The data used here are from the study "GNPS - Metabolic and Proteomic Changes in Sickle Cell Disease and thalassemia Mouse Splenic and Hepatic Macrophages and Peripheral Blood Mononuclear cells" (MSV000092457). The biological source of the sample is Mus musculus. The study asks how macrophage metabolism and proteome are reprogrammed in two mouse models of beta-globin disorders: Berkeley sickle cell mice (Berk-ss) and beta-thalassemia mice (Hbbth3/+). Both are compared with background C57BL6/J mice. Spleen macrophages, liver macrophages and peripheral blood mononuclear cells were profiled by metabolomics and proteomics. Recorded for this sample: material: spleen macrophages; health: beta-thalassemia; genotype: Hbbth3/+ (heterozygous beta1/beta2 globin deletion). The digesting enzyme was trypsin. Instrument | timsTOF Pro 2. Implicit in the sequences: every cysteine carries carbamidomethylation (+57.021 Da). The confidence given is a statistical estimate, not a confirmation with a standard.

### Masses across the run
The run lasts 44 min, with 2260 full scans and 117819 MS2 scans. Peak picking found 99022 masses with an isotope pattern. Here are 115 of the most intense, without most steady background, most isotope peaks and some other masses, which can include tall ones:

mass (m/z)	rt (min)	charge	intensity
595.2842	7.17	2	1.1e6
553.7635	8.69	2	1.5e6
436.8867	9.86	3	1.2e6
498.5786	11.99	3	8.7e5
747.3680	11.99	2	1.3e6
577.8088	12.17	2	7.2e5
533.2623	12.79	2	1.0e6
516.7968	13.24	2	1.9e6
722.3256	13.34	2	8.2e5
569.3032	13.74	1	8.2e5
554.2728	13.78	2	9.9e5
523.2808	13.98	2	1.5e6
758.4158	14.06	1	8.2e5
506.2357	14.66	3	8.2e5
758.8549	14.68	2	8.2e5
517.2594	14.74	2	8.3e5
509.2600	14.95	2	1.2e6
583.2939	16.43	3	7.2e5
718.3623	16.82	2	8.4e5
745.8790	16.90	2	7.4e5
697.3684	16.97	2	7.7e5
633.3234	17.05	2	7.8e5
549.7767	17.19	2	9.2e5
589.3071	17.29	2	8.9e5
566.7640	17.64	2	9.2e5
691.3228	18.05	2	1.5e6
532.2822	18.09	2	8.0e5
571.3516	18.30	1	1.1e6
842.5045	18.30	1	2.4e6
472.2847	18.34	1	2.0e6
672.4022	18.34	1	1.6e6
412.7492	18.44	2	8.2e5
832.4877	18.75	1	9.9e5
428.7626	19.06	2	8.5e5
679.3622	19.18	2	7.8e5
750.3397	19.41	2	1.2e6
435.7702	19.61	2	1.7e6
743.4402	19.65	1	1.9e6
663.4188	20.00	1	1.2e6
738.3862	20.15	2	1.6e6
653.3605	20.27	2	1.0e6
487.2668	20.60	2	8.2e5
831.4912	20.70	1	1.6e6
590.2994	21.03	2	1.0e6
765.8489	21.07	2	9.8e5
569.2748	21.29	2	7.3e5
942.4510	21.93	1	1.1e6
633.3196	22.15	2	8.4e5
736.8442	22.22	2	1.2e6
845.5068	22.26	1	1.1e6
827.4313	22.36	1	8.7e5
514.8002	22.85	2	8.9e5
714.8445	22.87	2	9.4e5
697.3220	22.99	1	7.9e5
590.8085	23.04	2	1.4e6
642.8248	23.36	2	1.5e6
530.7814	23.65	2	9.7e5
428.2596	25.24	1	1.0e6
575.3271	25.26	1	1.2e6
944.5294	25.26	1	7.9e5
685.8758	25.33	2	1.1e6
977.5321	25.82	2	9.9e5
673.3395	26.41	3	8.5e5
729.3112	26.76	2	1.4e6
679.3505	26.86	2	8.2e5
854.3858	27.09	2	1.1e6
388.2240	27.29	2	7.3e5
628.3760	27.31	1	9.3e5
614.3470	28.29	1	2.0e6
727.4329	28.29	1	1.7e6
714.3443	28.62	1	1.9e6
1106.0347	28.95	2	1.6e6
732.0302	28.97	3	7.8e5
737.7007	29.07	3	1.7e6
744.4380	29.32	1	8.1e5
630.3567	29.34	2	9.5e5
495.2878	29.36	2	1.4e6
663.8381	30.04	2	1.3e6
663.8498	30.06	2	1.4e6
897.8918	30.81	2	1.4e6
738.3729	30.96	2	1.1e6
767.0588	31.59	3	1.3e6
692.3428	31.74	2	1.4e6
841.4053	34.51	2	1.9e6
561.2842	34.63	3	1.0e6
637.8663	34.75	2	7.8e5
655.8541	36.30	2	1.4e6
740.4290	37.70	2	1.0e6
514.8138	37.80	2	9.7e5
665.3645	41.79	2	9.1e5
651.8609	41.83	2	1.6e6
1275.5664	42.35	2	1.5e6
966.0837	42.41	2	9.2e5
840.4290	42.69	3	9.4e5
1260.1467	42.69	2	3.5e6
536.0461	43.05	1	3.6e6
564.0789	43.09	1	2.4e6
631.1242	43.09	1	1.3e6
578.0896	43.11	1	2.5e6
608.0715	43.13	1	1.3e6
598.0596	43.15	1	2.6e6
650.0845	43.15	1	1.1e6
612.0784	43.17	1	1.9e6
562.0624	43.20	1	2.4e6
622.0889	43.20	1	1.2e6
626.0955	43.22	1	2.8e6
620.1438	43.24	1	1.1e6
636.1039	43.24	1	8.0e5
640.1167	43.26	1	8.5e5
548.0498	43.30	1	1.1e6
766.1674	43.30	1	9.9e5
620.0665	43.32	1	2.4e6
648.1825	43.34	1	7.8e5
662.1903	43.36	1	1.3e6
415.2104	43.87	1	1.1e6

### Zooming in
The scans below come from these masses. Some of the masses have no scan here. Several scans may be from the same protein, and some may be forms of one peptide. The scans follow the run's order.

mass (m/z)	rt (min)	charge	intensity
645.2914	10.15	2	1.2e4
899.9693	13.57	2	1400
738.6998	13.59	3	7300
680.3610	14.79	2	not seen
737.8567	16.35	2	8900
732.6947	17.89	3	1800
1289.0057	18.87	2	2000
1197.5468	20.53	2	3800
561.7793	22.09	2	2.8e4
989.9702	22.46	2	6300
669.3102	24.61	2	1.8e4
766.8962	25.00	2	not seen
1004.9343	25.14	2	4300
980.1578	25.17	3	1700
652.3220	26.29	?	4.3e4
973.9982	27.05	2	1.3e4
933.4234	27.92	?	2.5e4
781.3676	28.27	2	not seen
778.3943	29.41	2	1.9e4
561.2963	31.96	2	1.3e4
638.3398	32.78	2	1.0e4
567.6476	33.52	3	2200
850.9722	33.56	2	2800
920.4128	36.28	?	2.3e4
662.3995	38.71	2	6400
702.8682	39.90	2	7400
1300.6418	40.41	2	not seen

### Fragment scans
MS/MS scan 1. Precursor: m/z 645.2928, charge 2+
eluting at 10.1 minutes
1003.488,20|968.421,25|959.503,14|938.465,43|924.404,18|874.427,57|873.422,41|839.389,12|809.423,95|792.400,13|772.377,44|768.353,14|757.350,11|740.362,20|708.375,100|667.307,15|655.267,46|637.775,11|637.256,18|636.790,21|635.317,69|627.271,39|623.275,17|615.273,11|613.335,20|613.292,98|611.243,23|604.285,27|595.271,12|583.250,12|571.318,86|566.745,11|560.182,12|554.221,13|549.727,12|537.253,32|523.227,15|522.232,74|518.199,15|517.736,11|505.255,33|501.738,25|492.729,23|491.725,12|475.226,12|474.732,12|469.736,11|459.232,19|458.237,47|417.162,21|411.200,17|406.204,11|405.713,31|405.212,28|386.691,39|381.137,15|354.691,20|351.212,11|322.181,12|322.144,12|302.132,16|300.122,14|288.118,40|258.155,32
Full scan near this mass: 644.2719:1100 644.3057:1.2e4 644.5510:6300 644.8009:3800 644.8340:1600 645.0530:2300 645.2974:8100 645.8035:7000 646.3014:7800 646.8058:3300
Candidate peptides:
1) TDAETHLAEM(ox)R | 99%
From: Nuclear mitotic apparatus protein 1 (Numa1, E9Q7G0)
Ion assignments: y2-CH4SO+ 258.155; b3+ 288.118; internal-AET 302.132; y6-CH4SO++ 354.691; y6++ 386.691; b8-H2O++ 411.200; b4+ 417.162; y4-CH4SO+ 458.237; y8-CH4SO++ 469.736; y8-H2O++ 492.729; y8++ 501.738; y9-CH4SO++ 505.255; b5+ 518.199; y4+ 522.232; y9++ 537.253; y5-CH4SO+ 571.318; parent-CH4SO++ 613.292; a6+ 627.271; y5+ 635.317; parent-NH3++ 636.790; b6-H2O+ 637.256; b6+ 655.267; y6-CH4SO+ 708.375; b7+ 768.353; y6+ 772.377; y7-CH4SO+ 809.423; b8+ 839.389; y7+ 873.422; y8-CH4SO+ 938.465; b9+ 968.421

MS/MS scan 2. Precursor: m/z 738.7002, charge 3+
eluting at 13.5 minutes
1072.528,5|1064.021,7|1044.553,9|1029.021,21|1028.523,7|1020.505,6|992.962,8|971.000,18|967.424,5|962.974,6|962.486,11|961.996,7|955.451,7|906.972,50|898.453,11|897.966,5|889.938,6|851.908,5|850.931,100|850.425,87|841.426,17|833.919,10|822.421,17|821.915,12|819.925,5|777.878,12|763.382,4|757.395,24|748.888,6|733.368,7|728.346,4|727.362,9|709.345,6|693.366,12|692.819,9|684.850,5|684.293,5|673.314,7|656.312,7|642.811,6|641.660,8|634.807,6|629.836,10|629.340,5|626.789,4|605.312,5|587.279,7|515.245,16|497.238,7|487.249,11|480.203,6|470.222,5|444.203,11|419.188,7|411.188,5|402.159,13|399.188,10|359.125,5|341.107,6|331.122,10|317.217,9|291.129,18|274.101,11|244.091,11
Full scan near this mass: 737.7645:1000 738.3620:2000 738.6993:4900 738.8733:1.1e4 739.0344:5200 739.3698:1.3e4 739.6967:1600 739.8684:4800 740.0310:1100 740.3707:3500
Candidate peptides:
1) ASDQLGEQQGRPFSSTHAAVK | 99%
From: Nuclear mitotic apparatus protein 1 (Numa1, E9Q7G0)
Ion assignments: internal-DQ 244.091; b3+ 274.101; y3+ 317.217; internal-SDQ 331.122; b4+ 402.159; a5+ 487.249; b5-H2O+ 497.238; b5+ 515.245; y12++ 629.340; y13-NH3++ 684.850; y13++ 693.366; y14-NH3++ 748.888; y14++ 757.395; y15++ 821.915; y15++ isotope 822.421; y16-H2O++ 841.426; y16++ 850.425; y16++ isotope 850.931; y17-H2O++ 897.966; y17-NH3++ 898.453; y17++ 906.972; y18-H2O++ 961.996; y18-NH3++ 962.486; y18++ 971.000; y19++ 1028.523; y10+ 1044.553

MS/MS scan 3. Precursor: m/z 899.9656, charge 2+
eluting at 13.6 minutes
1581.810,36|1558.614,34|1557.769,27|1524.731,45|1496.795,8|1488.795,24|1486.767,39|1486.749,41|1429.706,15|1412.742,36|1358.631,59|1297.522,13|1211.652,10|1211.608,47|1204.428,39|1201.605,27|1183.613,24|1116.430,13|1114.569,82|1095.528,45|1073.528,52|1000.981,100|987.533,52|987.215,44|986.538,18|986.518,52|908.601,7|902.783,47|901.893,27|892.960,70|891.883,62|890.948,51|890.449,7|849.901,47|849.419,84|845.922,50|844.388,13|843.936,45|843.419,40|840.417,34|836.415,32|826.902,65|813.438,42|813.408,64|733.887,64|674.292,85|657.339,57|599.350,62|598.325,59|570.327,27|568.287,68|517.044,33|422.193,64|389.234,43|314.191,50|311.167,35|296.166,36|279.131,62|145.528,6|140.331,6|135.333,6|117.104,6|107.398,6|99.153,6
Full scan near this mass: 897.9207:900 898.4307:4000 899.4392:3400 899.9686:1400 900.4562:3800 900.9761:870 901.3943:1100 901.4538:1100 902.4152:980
Candidate peptides:
1) IQAGEVSQPSREQLEK | 99%
From: Partner of Y14 and mago (Pym1, Q8CHP5)
Ion assignments: b3-NH3+ 296.166; y3+ 389.234; b11-H2O++ 568.287; b6+ 598.325; b8+ 813.408; b15++ 826.902; y15++ 843.419; parent-H2O++ 890.948; y8+ 986.518; y9+ 1114.569; y10-H2O+ 1183.613; y10+ 1201.605; y12+ 1429.706; y13+ 1486.749; y14+ 1557.769

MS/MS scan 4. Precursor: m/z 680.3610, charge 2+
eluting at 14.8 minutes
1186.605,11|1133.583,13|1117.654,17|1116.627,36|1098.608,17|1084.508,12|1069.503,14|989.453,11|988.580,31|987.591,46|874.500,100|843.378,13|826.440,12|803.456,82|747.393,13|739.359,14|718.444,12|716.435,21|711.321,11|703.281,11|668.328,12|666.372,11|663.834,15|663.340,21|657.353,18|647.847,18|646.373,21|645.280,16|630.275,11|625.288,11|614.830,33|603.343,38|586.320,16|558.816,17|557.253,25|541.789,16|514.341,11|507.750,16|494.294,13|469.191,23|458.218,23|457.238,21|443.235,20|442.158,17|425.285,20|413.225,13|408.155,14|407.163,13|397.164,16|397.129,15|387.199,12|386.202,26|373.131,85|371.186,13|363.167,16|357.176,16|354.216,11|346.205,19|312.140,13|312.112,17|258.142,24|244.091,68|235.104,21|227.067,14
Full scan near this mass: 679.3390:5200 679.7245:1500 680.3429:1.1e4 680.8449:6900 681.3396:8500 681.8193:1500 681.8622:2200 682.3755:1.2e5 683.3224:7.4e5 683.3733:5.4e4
Candidate peptides:
1) DQELASLKEQAK | 99%
From: Nuclear mitotic apparatus protein 1 (Numa1, E9Q7G0)
Ion assignments: b2-NH3+ 227.067; b2+ 244.091; internal-KE 258.142; y3+ 346.205; b3+ 373.131; internal-KEQ 386.202; b8++ 443.235; y4-H2O+ 457.238; y4-NH3+ 458.218; b4-NH3+ 469.191; y9++ 494.294; b9++ 507.750; b5+ 557.253; y10++ 558.816; y5-NH3+ 586.320; y5+ 603.343; y6+ 716.435; b7-H2O+ 739.359; y7+ 803.456; y8+ 874.500; y9+ 987.591; y10-H2O+ 1098.608; y10+ 1116.627

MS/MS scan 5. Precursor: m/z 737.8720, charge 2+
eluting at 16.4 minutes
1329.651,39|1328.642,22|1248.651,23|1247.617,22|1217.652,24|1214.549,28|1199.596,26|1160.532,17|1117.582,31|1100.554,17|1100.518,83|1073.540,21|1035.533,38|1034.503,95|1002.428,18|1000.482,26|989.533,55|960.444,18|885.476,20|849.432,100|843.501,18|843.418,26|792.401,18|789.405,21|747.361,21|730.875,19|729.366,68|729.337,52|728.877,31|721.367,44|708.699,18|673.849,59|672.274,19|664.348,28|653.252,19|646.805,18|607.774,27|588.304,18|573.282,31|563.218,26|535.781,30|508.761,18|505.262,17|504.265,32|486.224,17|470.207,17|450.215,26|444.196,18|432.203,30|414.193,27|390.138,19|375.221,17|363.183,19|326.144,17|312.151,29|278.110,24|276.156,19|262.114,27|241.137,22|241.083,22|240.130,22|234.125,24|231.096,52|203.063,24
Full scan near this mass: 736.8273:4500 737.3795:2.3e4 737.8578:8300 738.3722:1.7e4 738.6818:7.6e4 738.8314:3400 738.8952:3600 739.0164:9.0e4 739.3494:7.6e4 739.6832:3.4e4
Candidate peptides:
1) EEVQSLREEVEK | 99%
From: Nuclear mitotic apparatus protein 1 (Numa1, E9Q7G0)
Ion assignments: a2+ 231.096; b2-H2O+ 241.083; y2+ 276.156; y3+ 375.221; b4+ 486.224; y4+ 504.265; y11-H2O++ 664.348; parent-H2O++ 728.877; parent-NH3++ 729.366; y6+ 789.405; y7-NH3+ 885.476; y8+ 989.533; b9+ 1100.518; y9-NH3+ 1100.554; y9+ 1117.582; b10+ 1199.596; b11+ 1328.642

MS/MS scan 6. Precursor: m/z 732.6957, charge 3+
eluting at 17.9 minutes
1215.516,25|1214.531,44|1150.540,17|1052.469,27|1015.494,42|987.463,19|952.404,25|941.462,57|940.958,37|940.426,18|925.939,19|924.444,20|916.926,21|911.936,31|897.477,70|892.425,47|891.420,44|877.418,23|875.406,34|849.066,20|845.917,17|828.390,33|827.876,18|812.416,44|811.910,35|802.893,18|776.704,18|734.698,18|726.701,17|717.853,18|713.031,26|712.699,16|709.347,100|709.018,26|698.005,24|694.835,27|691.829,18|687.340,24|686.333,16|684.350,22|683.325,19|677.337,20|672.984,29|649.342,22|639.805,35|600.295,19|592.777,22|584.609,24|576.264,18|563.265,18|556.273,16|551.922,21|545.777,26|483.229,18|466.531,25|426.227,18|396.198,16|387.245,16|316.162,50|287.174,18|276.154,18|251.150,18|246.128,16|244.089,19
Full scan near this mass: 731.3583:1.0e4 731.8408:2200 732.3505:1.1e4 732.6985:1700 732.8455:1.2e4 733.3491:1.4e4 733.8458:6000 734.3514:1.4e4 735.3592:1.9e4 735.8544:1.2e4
Candidate peptides:
1) APFVCSVVHEGLHNHHVEK | 90%
Ion assignments: y2+ 276.154; b3+ 316.162; y10++ 600.295; b12-H2O++ 639.805; y5+ 649.342; y18+++ 709.018; y12-H2O++ 709.347; y14-NH3++ 802.893; y15++ 891.420; y16++ 940.958; y16++ isotope 941.462

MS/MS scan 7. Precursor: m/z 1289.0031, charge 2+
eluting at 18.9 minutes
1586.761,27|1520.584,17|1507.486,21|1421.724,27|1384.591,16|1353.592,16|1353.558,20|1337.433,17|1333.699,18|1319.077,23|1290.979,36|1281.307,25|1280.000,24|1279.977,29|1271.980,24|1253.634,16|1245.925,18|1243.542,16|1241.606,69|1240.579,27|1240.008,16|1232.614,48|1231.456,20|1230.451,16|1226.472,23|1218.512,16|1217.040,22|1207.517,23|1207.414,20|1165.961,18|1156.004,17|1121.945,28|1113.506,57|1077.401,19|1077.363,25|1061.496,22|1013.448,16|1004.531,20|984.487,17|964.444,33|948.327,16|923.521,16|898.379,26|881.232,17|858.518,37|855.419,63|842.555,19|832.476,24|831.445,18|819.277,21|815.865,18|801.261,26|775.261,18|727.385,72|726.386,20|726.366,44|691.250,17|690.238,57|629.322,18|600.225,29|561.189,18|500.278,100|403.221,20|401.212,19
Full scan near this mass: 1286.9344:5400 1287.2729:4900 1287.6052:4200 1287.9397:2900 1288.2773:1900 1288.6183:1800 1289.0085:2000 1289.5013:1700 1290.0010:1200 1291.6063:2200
Candidate peptides:
1) ACAEEEEEEEEEEEEPEPERV | 99%
From: Methyl-CpG-binding domain protein 3 (Mbd3, Q9Z2D8)
Ion assignments: y4+ 500.278; b5+ 561.189; y5+ 629.322; b6+ 690.238; y6+ 726.386; b7-H2O+ 801.261; b7+ 819.277; y7+ 855.419; b8+ 948.327; b9+ 1077.363; y9+ 1113.506; b20++ 1230.451; parent-H2O++ 1280.000; y11-H2O+ 1353.592

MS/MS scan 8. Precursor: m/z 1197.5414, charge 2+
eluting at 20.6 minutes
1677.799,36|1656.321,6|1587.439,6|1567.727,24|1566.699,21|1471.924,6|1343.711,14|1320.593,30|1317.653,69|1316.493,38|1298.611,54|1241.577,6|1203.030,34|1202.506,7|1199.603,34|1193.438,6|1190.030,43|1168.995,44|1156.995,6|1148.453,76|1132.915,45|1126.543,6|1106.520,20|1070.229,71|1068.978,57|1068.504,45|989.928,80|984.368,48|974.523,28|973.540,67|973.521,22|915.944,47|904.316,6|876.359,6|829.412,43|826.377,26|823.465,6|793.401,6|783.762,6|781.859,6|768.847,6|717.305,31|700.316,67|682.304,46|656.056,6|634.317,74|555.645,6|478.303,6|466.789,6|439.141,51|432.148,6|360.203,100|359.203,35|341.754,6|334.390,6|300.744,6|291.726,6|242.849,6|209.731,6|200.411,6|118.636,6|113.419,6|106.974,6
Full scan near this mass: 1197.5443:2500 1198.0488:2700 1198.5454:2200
Candidate peptides:
1) SGIGTGDEPGPQGLNGEAGPEDPSR | 90%
From: Protein phosphatase 1G (Ppm1g, Q61074)
Ion assignments: y3+ 359.203; y6-H2O+ 682.304; y6+ 700.316; b8+ 717.305; y16-H2O++ 781.859; y20++ 989.928; y22++ 1068.978; y12+ 1241.577; y13+ 1298.611; b17+ 1566.699; y17+ 1677.799

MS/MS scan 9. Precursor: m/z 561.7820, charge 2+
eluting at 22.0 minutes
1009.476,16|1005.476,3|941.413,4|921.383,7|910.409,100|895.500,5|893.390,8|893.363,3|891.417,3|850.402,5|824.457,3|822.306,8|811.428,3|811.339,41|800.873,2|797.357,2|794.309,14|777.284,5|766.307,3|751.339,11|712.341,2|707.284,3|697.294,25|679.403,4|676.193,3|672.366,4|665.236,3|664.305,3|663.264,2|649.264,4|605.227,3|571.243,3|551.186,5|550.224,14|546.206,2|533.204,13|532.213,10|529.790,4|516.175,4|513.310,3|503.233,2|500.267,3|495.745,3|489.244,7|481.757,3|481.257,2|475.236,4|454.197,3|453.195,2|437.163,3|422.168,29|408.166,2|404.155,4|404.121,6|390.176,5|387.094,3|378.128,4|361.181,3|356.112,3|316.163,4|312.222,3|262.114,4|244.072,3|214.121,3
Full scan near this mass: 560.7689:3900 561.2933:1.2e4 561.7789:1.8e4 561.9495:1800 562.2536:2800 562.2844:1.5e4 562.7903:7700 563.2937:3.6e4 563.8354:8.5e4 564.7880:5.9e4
Candidate peptides:
1) LVVNFQCDK | 99%
From: Protein-glutamine gamma-glutamyltransferase 2 (Tgm2, P21981)
Ion assignments: b3+ 312.222; internal-NFQ 390.176; internal-QCD 404.121; y3-H2O+ 404.155; y3+ 422.168; internal-VNFQ 489.244; y4-H2O+ 532.213; y4-NH3+ 533.204; y4+ 550.224; internal-FQCD 551.186; y5+ 697.294; y6-NH3+ 794.309; y6+ 811.339; y7-NH3+ 893.390; y7+ 910.409; y8+ 1009.476

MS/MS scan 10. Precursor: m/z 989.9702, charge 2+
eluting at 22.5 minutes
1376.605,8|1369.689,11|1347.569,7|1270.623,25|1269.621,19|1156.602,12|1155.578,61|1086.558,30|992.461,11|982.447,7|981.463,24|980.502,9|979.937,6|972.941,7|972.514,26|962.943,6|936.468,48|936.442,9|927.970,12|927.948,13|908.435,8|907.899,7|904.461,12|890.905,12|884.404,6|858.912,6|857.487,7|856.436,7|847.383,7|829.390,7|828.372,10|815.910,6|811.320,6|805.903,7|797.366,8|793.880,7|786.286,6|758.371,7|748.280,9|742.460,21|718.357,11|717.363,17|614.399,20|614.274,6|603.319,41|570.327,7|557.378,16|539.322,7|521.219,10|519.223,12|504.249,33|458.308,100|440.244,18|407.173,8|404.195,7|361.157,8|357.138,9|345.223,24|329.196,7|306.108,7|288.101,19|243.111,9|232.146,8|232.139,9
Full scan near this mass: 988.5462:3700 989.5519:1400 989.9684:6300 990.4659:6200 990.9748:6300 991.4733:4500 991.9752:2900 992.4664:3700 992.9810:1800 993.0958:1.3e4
Candidate peptides:
1) VVSAM(diox)VNCNDDQGVLLGR | 90%
From: Protein-glutamine gamma-glutamyltransferase 2 (Tgm2, P21981)
Ion assignments: y2+ 232.139; y3+ 345.223; y4+ 458.308; y5+ 557.378; y6+ 614.399; y7+ 742.460; y15++ 847.383; y8+ 857.487; y16++ 890.905; y9+ 972.514; parent-NH3++ 981.463; y10+ 1086.558

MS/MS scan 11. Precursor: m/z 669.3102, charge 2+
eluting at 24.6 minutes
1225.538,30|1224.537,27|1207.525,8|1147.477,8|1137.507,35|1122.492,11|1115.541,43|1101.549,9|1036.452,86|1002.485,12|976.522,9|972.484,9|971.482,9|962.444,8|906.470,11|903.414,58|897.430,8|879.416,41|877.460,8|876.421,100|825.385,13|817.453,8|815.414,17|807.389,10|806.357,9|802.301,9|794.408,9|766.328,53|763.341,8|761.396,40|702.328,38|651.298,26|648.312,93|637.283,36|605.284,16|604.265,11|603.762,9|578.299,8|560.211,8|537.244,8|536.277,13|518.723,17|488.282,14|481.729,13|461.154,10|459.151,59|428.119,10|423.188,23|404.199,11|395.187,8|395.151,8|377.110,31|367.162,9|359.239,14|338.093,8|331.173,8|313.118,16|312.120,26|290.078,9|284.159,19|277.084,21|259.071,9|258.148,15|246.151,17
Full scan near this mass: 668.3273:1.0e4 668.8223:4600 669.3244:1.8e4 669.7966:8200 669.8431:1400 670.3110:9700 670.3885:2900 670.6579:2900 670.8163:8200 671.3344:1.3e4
Candidate peptides:
1) LSTCDLCEIAR | 99%
From: AMP deaminase 3 (Ampd3, O08739)
Ion assignments: b3-H2O+ 284.159; y3+ 359.239; internal-TCD 377.110; y4+ 488.282; y10-H2O++ 603.762; y10-H2O++ isotope 604.265; y5+ 648.312; y6+ 761.396; y7+ 876.421; y8+ 1036.452; y9+ 1137.507; y10+ 1224.537; y10+ isotope 1225.538

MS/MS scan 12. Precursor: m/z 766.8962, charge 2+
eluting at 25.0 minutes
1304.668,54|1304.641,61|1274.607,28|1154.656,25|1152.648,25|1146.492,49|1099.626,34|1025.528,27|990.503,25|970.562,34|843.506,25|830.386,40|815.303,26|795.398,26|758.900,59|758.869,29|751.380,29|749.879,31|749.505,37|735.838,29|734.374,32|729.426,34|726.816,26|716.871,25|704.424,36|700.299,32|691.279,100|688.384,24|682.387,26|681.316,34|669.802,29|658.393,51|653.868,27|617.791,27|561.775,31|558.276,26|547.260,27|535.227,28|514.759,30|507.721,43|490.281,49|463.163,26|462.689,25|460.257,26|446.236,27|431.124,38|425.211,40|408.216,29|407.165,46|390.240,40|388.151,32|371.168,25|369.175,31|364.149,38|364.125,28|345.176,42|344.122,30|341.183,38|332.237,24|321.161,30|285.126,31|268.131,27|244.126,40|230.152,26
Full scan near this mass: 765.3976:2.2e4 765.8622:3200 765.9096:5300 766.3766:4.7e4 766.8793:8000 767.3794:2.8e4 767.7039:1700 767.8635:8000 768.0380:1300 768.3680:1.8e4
Candidate peptides:
1) (pyro)-QDHAQQLAIVAEAR | 99%
From: Nuclear mitotic apparatus protein 1 (Numa1, E9Q7G0)
Ion assignments: b3+ 364.125; y4+ 446.236; y12++ 653.868; y6+ 658.393; b6+ 691.279; y7+ 729.426; y9+ 970.562; y11-NH3+ 1152.648
Looks chimeric with: TKDDLEQLTTEIK/2 at m/z 767.40, with b2+ 230.152; b3+ 345.176; y6+ 704.424; b7+ 830.386; b11+ 1274.607

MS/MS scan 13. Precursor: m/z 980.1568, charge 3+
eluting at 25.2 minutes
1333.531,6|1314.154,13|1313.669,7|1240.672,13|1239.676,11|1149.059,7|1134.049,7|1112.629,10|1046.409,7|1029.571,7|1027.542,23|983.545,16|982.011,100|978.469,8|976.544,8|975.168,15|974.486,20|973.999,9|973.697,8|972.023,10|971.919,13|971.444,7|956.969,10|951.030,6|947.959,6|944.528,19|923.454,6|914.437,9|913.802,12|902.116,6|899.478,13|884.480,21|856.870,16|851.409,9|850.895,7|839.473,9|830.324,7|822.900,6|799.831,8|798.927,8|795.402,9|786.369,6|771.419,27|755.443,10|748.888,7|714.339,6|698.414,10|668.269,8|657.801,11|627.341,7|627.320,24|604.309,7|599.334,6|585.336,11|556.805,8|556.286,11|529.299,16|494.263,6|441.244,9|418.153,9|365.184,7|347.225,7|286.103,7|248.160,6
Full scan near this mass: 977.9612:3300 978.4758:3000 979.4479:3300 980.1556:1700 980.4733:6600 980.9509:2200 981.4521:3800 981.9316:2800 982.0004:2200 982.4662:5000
Candidate peptides:
1) AEISKLEQQCQQQQQQVEGLTHSLK | 99%
From: Nuclear mitotic apparatus protein 1 (Numa1, E9Q7G0)
Ion assignments: y3+ 347.225; b8-H2O++ 441.244; b5+ 529.299; y5+ 585.336; y6+ 698.414; y7+ 755.443; b7+ 771.419; b13++ 786.369; y8+ 884.480; b8+ 899.478; b15++ 914.437; y16-NH3++ 947.959; parent-NH3+++ 974.486; b16++ 978.469; y9+ 983.545; b9+ 1027.542; y19++ 1149.059; y11+ 1239.676; y11+ isotope 1240.672

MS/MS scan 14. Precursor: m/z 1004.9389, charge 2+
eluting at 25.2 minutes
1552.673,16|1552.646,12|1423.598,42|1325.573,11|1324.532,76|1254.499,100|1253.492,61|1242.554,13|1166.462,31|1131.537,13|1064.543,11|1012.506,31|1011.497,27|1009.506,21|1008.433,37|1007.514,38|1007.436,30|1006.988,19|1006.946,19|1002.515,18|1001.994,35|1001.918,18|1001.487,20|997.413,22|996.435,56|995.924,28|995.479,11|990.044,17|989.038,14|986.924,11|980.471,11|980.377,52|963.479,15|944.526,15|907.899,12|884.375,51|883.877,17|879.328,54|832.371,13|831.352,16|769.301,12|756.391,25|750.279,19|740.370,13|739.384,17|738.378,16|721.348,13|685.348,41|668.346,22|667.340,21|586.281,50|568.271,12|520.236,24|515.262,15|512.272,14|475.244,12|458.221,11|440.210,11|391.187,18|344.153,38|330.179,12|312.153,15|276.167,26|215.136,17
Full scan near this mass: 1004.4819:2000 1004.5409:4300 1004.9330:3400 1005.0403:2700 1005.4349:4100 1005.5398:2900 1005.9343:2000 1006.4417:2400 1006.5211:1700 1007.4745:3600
Candidate peptides:
1) EISQQVASWTEDDEDTR | 99%
From: Peroxisomal N(1)-acetyl-spermine/spermidine oxidase (Paox, Q8C0L6)
Ion assignments: a2+ 215.136; y2+ 276.167; b3-H2O+ 312.153; y3+ 391.187; b4-H2O+ 440.210; b4+ 458.221; y4+ 520.236; b5-H2O+ 568.271; b5+ 586.281; b6-H2O+ 667.340; b6+ 685.348; b7-H2O+ 738.378; y6+ 750.279; b7+ 756.391; y14-H2O++ 831.352; y7+ 879.328; y15++ 883.877; y8+ 980.377; parent-H2O++ 995.924; parent-NH3++ 996.435; b9-H2O+ 1011.497; b9-H2O+ isotope 1012.506; y9+ 1166.462; b11-NH3+ 1242.554; y10+ 1253.492; y11+ 1324.532; y12+ 1423.598

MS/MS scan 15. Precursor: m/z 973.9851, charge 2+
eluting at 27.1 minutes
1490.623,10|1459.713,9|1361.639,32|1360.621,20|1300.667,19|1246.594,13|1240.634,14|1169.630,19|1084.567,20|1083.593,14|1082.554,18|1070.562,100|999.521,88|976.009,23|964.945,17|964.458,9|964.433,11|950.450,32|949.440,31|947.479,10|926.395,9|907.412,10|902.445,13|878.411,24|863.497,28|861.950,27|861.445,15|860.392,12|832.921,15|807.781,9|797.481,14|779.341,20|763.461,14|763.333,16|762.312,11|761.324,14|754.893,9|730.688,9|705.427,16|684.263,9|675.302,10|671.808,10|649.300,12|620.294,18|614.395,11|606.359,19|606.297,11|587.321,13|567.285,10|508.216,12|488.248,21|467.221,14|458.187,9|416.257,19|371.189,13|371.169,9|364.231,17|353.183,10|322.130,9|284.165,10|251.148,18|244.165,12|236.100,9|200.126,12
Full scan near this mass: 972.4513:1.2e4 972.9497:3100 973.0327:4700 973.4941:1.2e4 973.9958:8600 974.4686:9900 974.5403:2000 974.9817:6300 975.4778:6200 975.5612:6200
Candidate peptides:
1) VVSAMVNCNDDQGVLLGR | 60%
From: Protein-glutamine gamma-glutamyltransferase 2 (Tgm2, P21981), if the peptide is right
Ion assignments: b5+ 488.248; b6+ 587.321; y6+ 614.395; y12-H2O++ 671.808; y11+ 1246.594; y12+ 1360.621; y13+ 1459.713
Looks chimeric with: LHIIEVGTPPTGNQPFPK/2 at m/z 973.03, with y2+ 244.165; b2+ 251.148; b3+ 364.231; b5+ 606.359; b6+ 705.427; b8+ 863.497; y10+ 1082.554; y12+ 1240.634

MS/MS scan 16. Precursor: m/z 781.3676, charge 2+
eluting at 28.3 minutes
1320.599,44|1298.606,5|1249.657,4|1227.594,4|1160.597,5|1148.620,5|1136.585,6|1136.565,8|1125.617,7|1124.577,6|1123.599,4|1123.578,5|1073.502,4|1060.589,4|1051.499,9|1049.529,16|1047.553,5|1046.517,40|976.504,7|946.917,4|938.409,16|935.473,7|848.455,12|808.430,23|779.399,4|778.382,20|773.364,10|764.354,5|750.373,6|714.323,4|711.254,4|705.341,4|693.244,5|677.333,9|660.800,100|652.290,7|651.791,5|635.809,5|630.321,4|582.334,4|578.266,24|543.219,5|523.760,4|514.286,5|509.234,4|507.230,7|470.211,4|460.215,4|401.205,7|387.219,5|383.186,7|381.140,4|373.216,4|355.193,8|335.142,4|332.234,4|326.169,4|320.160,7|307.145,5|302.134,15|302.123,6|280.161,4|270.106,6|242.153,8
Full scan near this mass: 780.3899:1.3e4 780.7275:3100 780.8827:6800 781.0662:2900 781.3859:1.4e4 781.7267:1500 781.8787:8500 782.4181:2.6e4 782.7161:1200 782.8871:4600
Candidate peptides:
1) YGAM(ox)FQEQLM(ox)ALK | 60%
From: Nuclear mitotic apparatus protein 1 (Numa1, E9Q7G0), if the peptide is right
Ion assignments: y10++ 635.809; y7+ 848.455; y8+ 976.504; y9+ 1123.578; y9+ isotope 1124.577

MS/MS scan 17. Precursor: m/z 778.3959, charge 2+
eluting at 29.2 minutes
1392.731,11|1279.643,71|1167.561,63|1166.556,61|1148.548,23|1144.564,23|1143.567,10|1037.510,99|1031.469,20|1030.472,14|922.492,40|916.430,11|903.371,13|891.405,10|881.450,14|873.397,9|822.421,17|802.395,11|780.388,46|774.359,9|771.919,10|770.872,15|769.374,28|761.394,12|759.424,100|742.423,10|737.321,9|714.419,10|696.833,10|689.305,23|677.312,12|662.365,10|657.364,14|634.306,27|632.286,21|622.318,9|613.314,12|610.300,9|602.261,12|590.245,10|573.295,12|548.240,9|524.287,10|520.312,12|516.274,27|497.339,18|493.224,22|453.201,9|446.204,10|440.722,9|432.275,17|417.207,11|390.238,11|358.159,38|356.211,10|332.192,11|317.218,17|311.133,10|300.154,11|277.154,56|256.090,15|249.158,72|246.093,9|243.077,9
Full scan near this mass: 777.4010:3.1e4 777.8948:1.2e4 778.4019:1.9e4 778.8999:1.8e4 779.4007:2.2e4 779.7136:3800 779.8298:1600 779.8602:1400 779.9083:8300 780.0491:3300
Candidate peptides:
1) YLLEDYPTESVVK | 99%
From: Triggering receptor expressed on myeloid cells 3 (Trem3, Q9JKE1)
Ion assignments: a2+ 249.158; b2+ 277.154; internal-LED 358.159; b3+ 390.238; y4+ 432.275; internal-PTESVV 613.314; b5+ 634.306; y6+ 662.365; y7+ 759.424; y8+ 922.492; y9+ 1037.510; y10-H2O+ 1148.548; y10+ 1166.556; y10+ isotope 1167.561; y11+ 1279.643; y12+ 1392.731

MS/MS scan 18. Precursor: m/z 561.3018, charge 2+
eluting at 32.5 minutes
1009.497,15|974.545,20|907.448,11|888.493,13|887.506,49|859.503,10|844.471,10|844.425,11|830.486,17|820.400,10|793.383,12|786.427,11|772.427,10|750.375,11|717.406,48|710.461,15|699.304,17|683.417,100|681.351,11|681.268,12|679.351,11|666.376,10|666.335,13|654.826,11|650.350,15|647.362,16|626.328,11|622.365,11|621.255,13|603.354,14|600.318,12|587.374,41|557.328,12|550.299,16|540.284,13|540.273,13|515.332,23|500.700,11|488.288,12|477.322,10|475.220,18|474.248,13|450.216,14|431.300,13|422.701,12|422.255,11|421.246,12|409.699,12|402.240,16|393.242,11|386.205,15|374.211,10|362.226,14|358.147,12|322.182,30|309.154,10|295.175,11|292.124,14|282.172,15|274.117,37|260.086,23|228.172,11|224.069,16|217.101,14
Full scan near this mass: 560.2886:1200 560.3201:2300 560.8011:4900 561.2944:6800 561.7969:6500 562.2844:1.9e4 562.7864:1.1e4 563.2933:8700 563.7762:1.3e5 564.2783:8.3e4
Candidate peptides:
1) FSGFPALINR | 99%
From: Sucrase-isomaltase, intestinal (Mgam, A0A571BF69)
Ion assignments: b2-H2O+ 217.101; b3-H2O+ 274.117; b3+ 292.124; y3+ 402.240; y4+ 515.332; y6+ 683.417; y7+ 830.486; y8+ 887.506; y9+ 974.545

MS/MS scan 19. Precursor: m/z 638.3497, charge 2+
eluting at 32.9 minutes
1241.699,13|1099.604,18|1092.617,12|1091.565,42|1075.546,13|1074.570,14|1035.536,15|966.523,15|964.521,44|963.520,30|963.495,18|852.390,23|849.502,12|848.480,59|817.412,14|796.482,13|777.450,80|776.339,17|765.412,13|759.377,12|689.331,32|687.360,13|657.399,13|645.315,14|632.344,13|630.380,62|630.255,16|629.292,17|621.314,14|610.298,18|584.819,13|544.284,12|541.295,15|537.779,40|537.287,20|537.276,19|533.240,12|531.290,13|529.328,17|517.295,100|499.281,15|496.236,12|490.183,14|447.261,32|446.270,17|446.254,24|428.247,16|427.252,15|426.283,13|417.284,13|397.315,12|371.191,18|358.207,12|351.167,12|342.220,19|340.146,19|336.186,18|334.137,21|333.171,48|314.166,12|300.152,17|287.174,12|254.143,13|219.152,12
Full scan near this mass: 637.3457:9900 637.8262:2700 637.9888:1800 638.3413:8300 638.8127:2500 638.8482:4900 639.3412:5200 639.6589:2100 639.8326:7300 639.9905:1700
Candidate peptides:
1) ALQDAFLAIDAK | 99%
From: Protein phosphatase 1G (Ppm1g, Q61074)
Ion assignments: internal-AID 300.152; y3+ 333.171; internal-DAF 334.137; internal-AIDA 371.191; y4-H2O+ 428.247; y4+ 446.254; y5-H2O+ 499.281; y5+ 517.295; y10-H2O++ 537.287; y10-NH3++ 537.779; b6-NH3+ 629.292; y6+ 630.380; y7+ 777.450; y8+ 848.480; y9+ 963.520; y10+ 1091.565

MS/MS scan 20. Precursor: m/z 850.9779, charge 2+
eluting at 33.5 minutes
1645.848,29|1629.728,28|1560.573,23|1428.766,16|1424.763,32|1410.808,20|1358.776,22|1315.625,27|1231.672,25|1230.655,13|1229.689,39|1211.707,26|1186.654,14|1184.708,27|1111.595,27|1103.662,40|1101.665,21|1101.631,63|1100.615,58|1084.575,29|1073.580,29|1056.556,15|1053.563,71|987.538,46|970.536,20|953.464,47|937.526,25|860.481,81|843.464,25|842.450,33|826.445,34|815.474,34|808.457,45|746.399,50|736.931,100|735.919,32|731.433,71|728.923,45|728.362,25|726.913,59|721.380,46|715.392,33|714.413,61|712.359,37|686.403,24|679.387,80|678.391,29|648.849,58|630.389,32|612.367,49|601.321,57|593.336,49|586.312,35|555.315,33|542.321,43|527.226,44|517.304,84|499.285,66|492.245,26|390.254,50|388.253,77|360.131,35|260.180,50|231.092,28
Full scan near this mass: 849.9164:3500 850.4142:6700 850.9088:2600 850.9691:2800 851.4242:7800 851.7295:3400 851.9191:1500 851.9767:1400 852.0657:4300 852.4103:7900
Candidate peptides:
1) TELKELQQTLEQLK | 99%
From: Nuclear mitotic apparatus protein 1 (Numa1, E9Q7G0)
Ion assignments: y3+ 388.253; y4-H2O+ 499.285; y4+ 517.304; b5+ 601.321; y5-H2O+ 612.367; y5+ 630.389; b11-NH3++ 648.849; y11++ 679.387; b6+ 714.413; b12++ 721.380; y12-H2O++ 726.913; y6+ 731.433; y12++ 735.919; b7+ 842.450; b8+ 970.536; y8+ 987.538; b9-H2O+ 1053.563; y9+ 1100.615; y10+ 1229.689

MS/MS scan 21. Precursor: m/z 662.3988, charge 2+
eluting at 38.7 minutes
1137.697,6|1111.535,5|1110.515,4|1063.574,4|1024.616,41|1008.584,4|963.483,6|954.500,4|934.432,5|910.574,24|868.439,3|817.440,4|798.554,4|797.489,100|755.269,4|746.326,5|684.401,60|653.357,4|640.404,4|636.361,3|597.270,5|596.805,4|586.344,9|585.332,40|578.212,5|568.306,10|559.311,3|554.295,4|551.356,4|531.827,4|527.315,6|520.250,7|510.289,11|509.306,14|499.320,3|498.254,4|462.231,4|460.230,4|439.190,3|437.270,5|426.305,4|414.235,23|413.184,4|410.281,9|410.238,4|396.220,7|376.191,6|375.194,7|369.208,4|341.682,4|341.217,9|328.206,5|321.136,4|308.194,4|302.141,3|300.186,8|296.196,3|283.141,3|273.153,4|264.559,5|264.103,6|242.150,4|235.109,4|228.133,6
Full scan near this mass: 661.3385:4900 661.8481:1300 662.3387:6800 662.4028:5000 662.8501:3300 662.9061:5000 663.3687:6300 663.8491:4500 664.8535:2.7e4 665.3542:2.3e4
Candidate peptides:
1) SVINIIVPLAER | 99%
From: Chondroitin sulfate N-acetylgalactosaminyltransferase 2 (Csgalnact2, Q8C1F4)
Ion assignments: internal-IN 228.133; b3+ 300.186; internal-INI 341.217; y3+ 375.194; b4-H2O+ 396.220; b4+ 414.235; a5+ 499.320; b5-H2O+ 509.306; b5-NH3+ 510.289; b5+ 527.315; y5-NH3+ 568.306; y5+ 585.332; b6+ 640.404; y6+ 684.401; y7+ 797.489; y8+ 910.574; y9+ 1024.616; y10+ 1137.697

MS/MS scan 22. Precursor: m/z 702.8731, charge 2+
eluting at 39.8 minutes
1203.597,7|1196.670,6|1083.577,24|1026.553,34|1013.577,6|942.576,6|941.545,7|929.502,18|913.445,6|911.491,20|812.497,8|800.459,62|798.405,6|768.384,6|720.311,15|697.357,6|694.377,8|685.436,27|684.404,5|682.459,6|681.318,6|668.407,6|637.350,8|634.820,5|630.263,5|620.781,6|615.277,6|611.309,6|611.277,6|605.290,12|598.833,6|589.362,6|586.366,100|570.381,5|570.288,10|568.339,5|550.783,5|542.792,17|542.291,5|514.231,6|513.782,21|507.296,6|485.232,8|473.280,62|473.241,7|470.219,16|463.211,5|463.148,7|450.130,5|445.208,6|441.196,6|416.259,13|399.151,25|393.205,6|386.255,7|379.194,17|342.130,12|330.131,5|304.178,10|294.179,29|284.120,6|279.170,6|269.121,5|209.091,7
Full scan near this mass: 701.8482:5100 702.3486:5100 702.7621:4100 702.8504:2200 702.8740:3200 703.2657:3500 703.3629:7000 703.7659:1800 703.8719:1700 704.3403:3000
Candidate peptides:
1) (pyro)-QPIGPEDVLGLQR | 99%
From: Protein unc-119 homolog A (Unc119, Q9Z2R6)
Ion assignments: b2+ 209.091; a3+ 294.179; internal-PED 342.130; b4+ 379.194; internal-GPED 399.151; y3+ 416.259; internal-PEDV 441.196; y4+ 473.280; y9++ 513.782; y10++ 542.291; y5+ 586.366; y11++ 598.833; b6+ 605.290; y6-NH3+ 668.407; y6+ 685.436; b7+ 720.311; y7+ 800.459; y8-H2O+ 911.491; y8+ 929.502; y9+ 1026.553; y10+ 1083.577; y11+ 1196.670

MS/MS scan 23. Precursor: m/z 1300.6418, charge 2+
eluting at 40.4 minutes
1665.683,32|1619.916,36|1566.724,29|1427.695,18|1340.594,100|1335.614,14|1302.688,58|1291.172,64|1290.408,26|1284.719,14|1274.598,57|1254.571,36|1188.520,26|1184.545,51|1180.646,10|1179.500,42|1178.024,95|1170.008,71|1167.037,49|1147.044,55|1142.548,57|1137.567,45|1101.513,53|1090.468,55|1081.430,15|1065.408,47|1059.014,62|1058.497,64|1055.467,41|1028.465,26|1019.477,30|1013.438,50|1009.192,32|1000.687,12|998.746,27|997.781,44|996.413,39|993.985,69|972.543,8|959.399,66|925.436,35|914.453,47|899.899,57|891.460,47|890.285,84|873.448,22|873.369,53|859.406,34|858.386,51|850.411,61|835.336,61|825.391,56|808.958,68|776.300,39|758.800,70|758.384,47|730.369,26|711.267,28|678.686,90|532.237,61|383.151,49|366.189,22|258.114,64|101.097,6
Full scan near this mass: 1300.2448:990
Candidate peptides: none found

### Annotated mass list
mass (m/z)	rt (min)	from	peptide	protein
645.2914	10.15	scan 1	TDAETHLAEM(ox)R	Numa1
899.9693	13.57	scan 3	IQAGEVSQPSREQLEK	Pym1
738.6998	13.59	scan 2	ASDQLGEQQGRPFSSTHAAVK	Numa1
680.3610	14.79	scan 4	DQELASLKEQAK	Numa1
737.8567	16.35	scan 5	EEVQSLREEVEK	Numa1
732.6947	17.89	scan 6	APFVCSVVHEGLHNHHVEK	-
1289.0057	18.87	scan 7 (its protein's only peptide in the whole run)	ACAEEEEEEEEEEEEPEPERV	Mbd3 (rests on one peptide)
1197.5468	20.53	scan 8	SGIGTGDEPGPQGLNGEAGPEDPSR	Ppm1g
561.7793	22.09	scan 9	LVVNFQCDK	Tgm2
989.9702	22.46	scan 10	VVSAM(diox)VNCNDDQGVLLGR	Tgm2
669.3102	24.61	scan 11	LSTCDLCEIAR	Ampd3
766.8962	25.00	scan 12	(pyro)-QDHAQQLAIVAEAR	Numa1
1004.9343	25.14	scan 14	EISQQVASWTEDDEDTR	Paox
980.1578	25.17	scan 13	AEISKLEQQCQQQQQQVEGLTHSLK	Numa1
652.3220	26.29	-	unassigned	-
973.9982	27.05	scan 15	VVSAMVNCNDDQGVLLGR (uncertain)	Tgm2, if the peptide is right
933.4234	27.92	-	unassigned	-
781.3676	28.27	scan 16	YGAM(ox)FQEQLM(ox)ALK (uncertain)	Numa1, if the peptide is right
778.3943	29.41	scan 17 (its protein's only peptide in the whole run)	YLLEDYPTESVVK	Trem3 (rests on one peptide)
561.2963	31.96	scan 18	FSGFPALINR	Mgam
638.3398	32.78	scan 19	ALQDAFLAIDAK	Ppm1g
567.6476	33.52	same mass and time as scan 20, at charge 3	TELKELQQTLEQLK	Numa1
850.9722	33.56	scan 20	TELKELQQTLEQLK	Numa1
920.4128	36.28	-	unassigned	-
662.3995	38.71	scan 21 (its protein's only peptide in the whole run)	SVINIIVPLAER	Csgalnact2 (rests on one peptide)
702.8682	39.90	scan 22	(pyro)-QPIGPEDVLGLQR	Unc119
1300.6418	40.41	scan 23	unassigned	-

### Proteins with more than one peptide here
- Scans 1, 2, 4, 5, 12, 13 and 20: 7 peptides of Nuclear mitotic apparatus protein 1 (Numa1, E9Q7G0). These scans cover residues 512-523, 573-586, 935-955, 1065-1078, 1123-1147, 1288-1299 and 1481-1491 of its 2094 residues. Scan 16 may belong here too.
- Scans 8 and 19: 2 peptides of Protein phosphatase 1G (Ppm1g, Q61074). These scans cover residues 93-104 and 173-197 of its 542 residues.
- Scans 9 and 10: 2 peptides of Protein-glutamine gamma-glutamyltransferase 2 (Tgm2, P21981). These scans cover residues 223-240 and 663-671 of its 686 residues. Scan 15 may belong here too.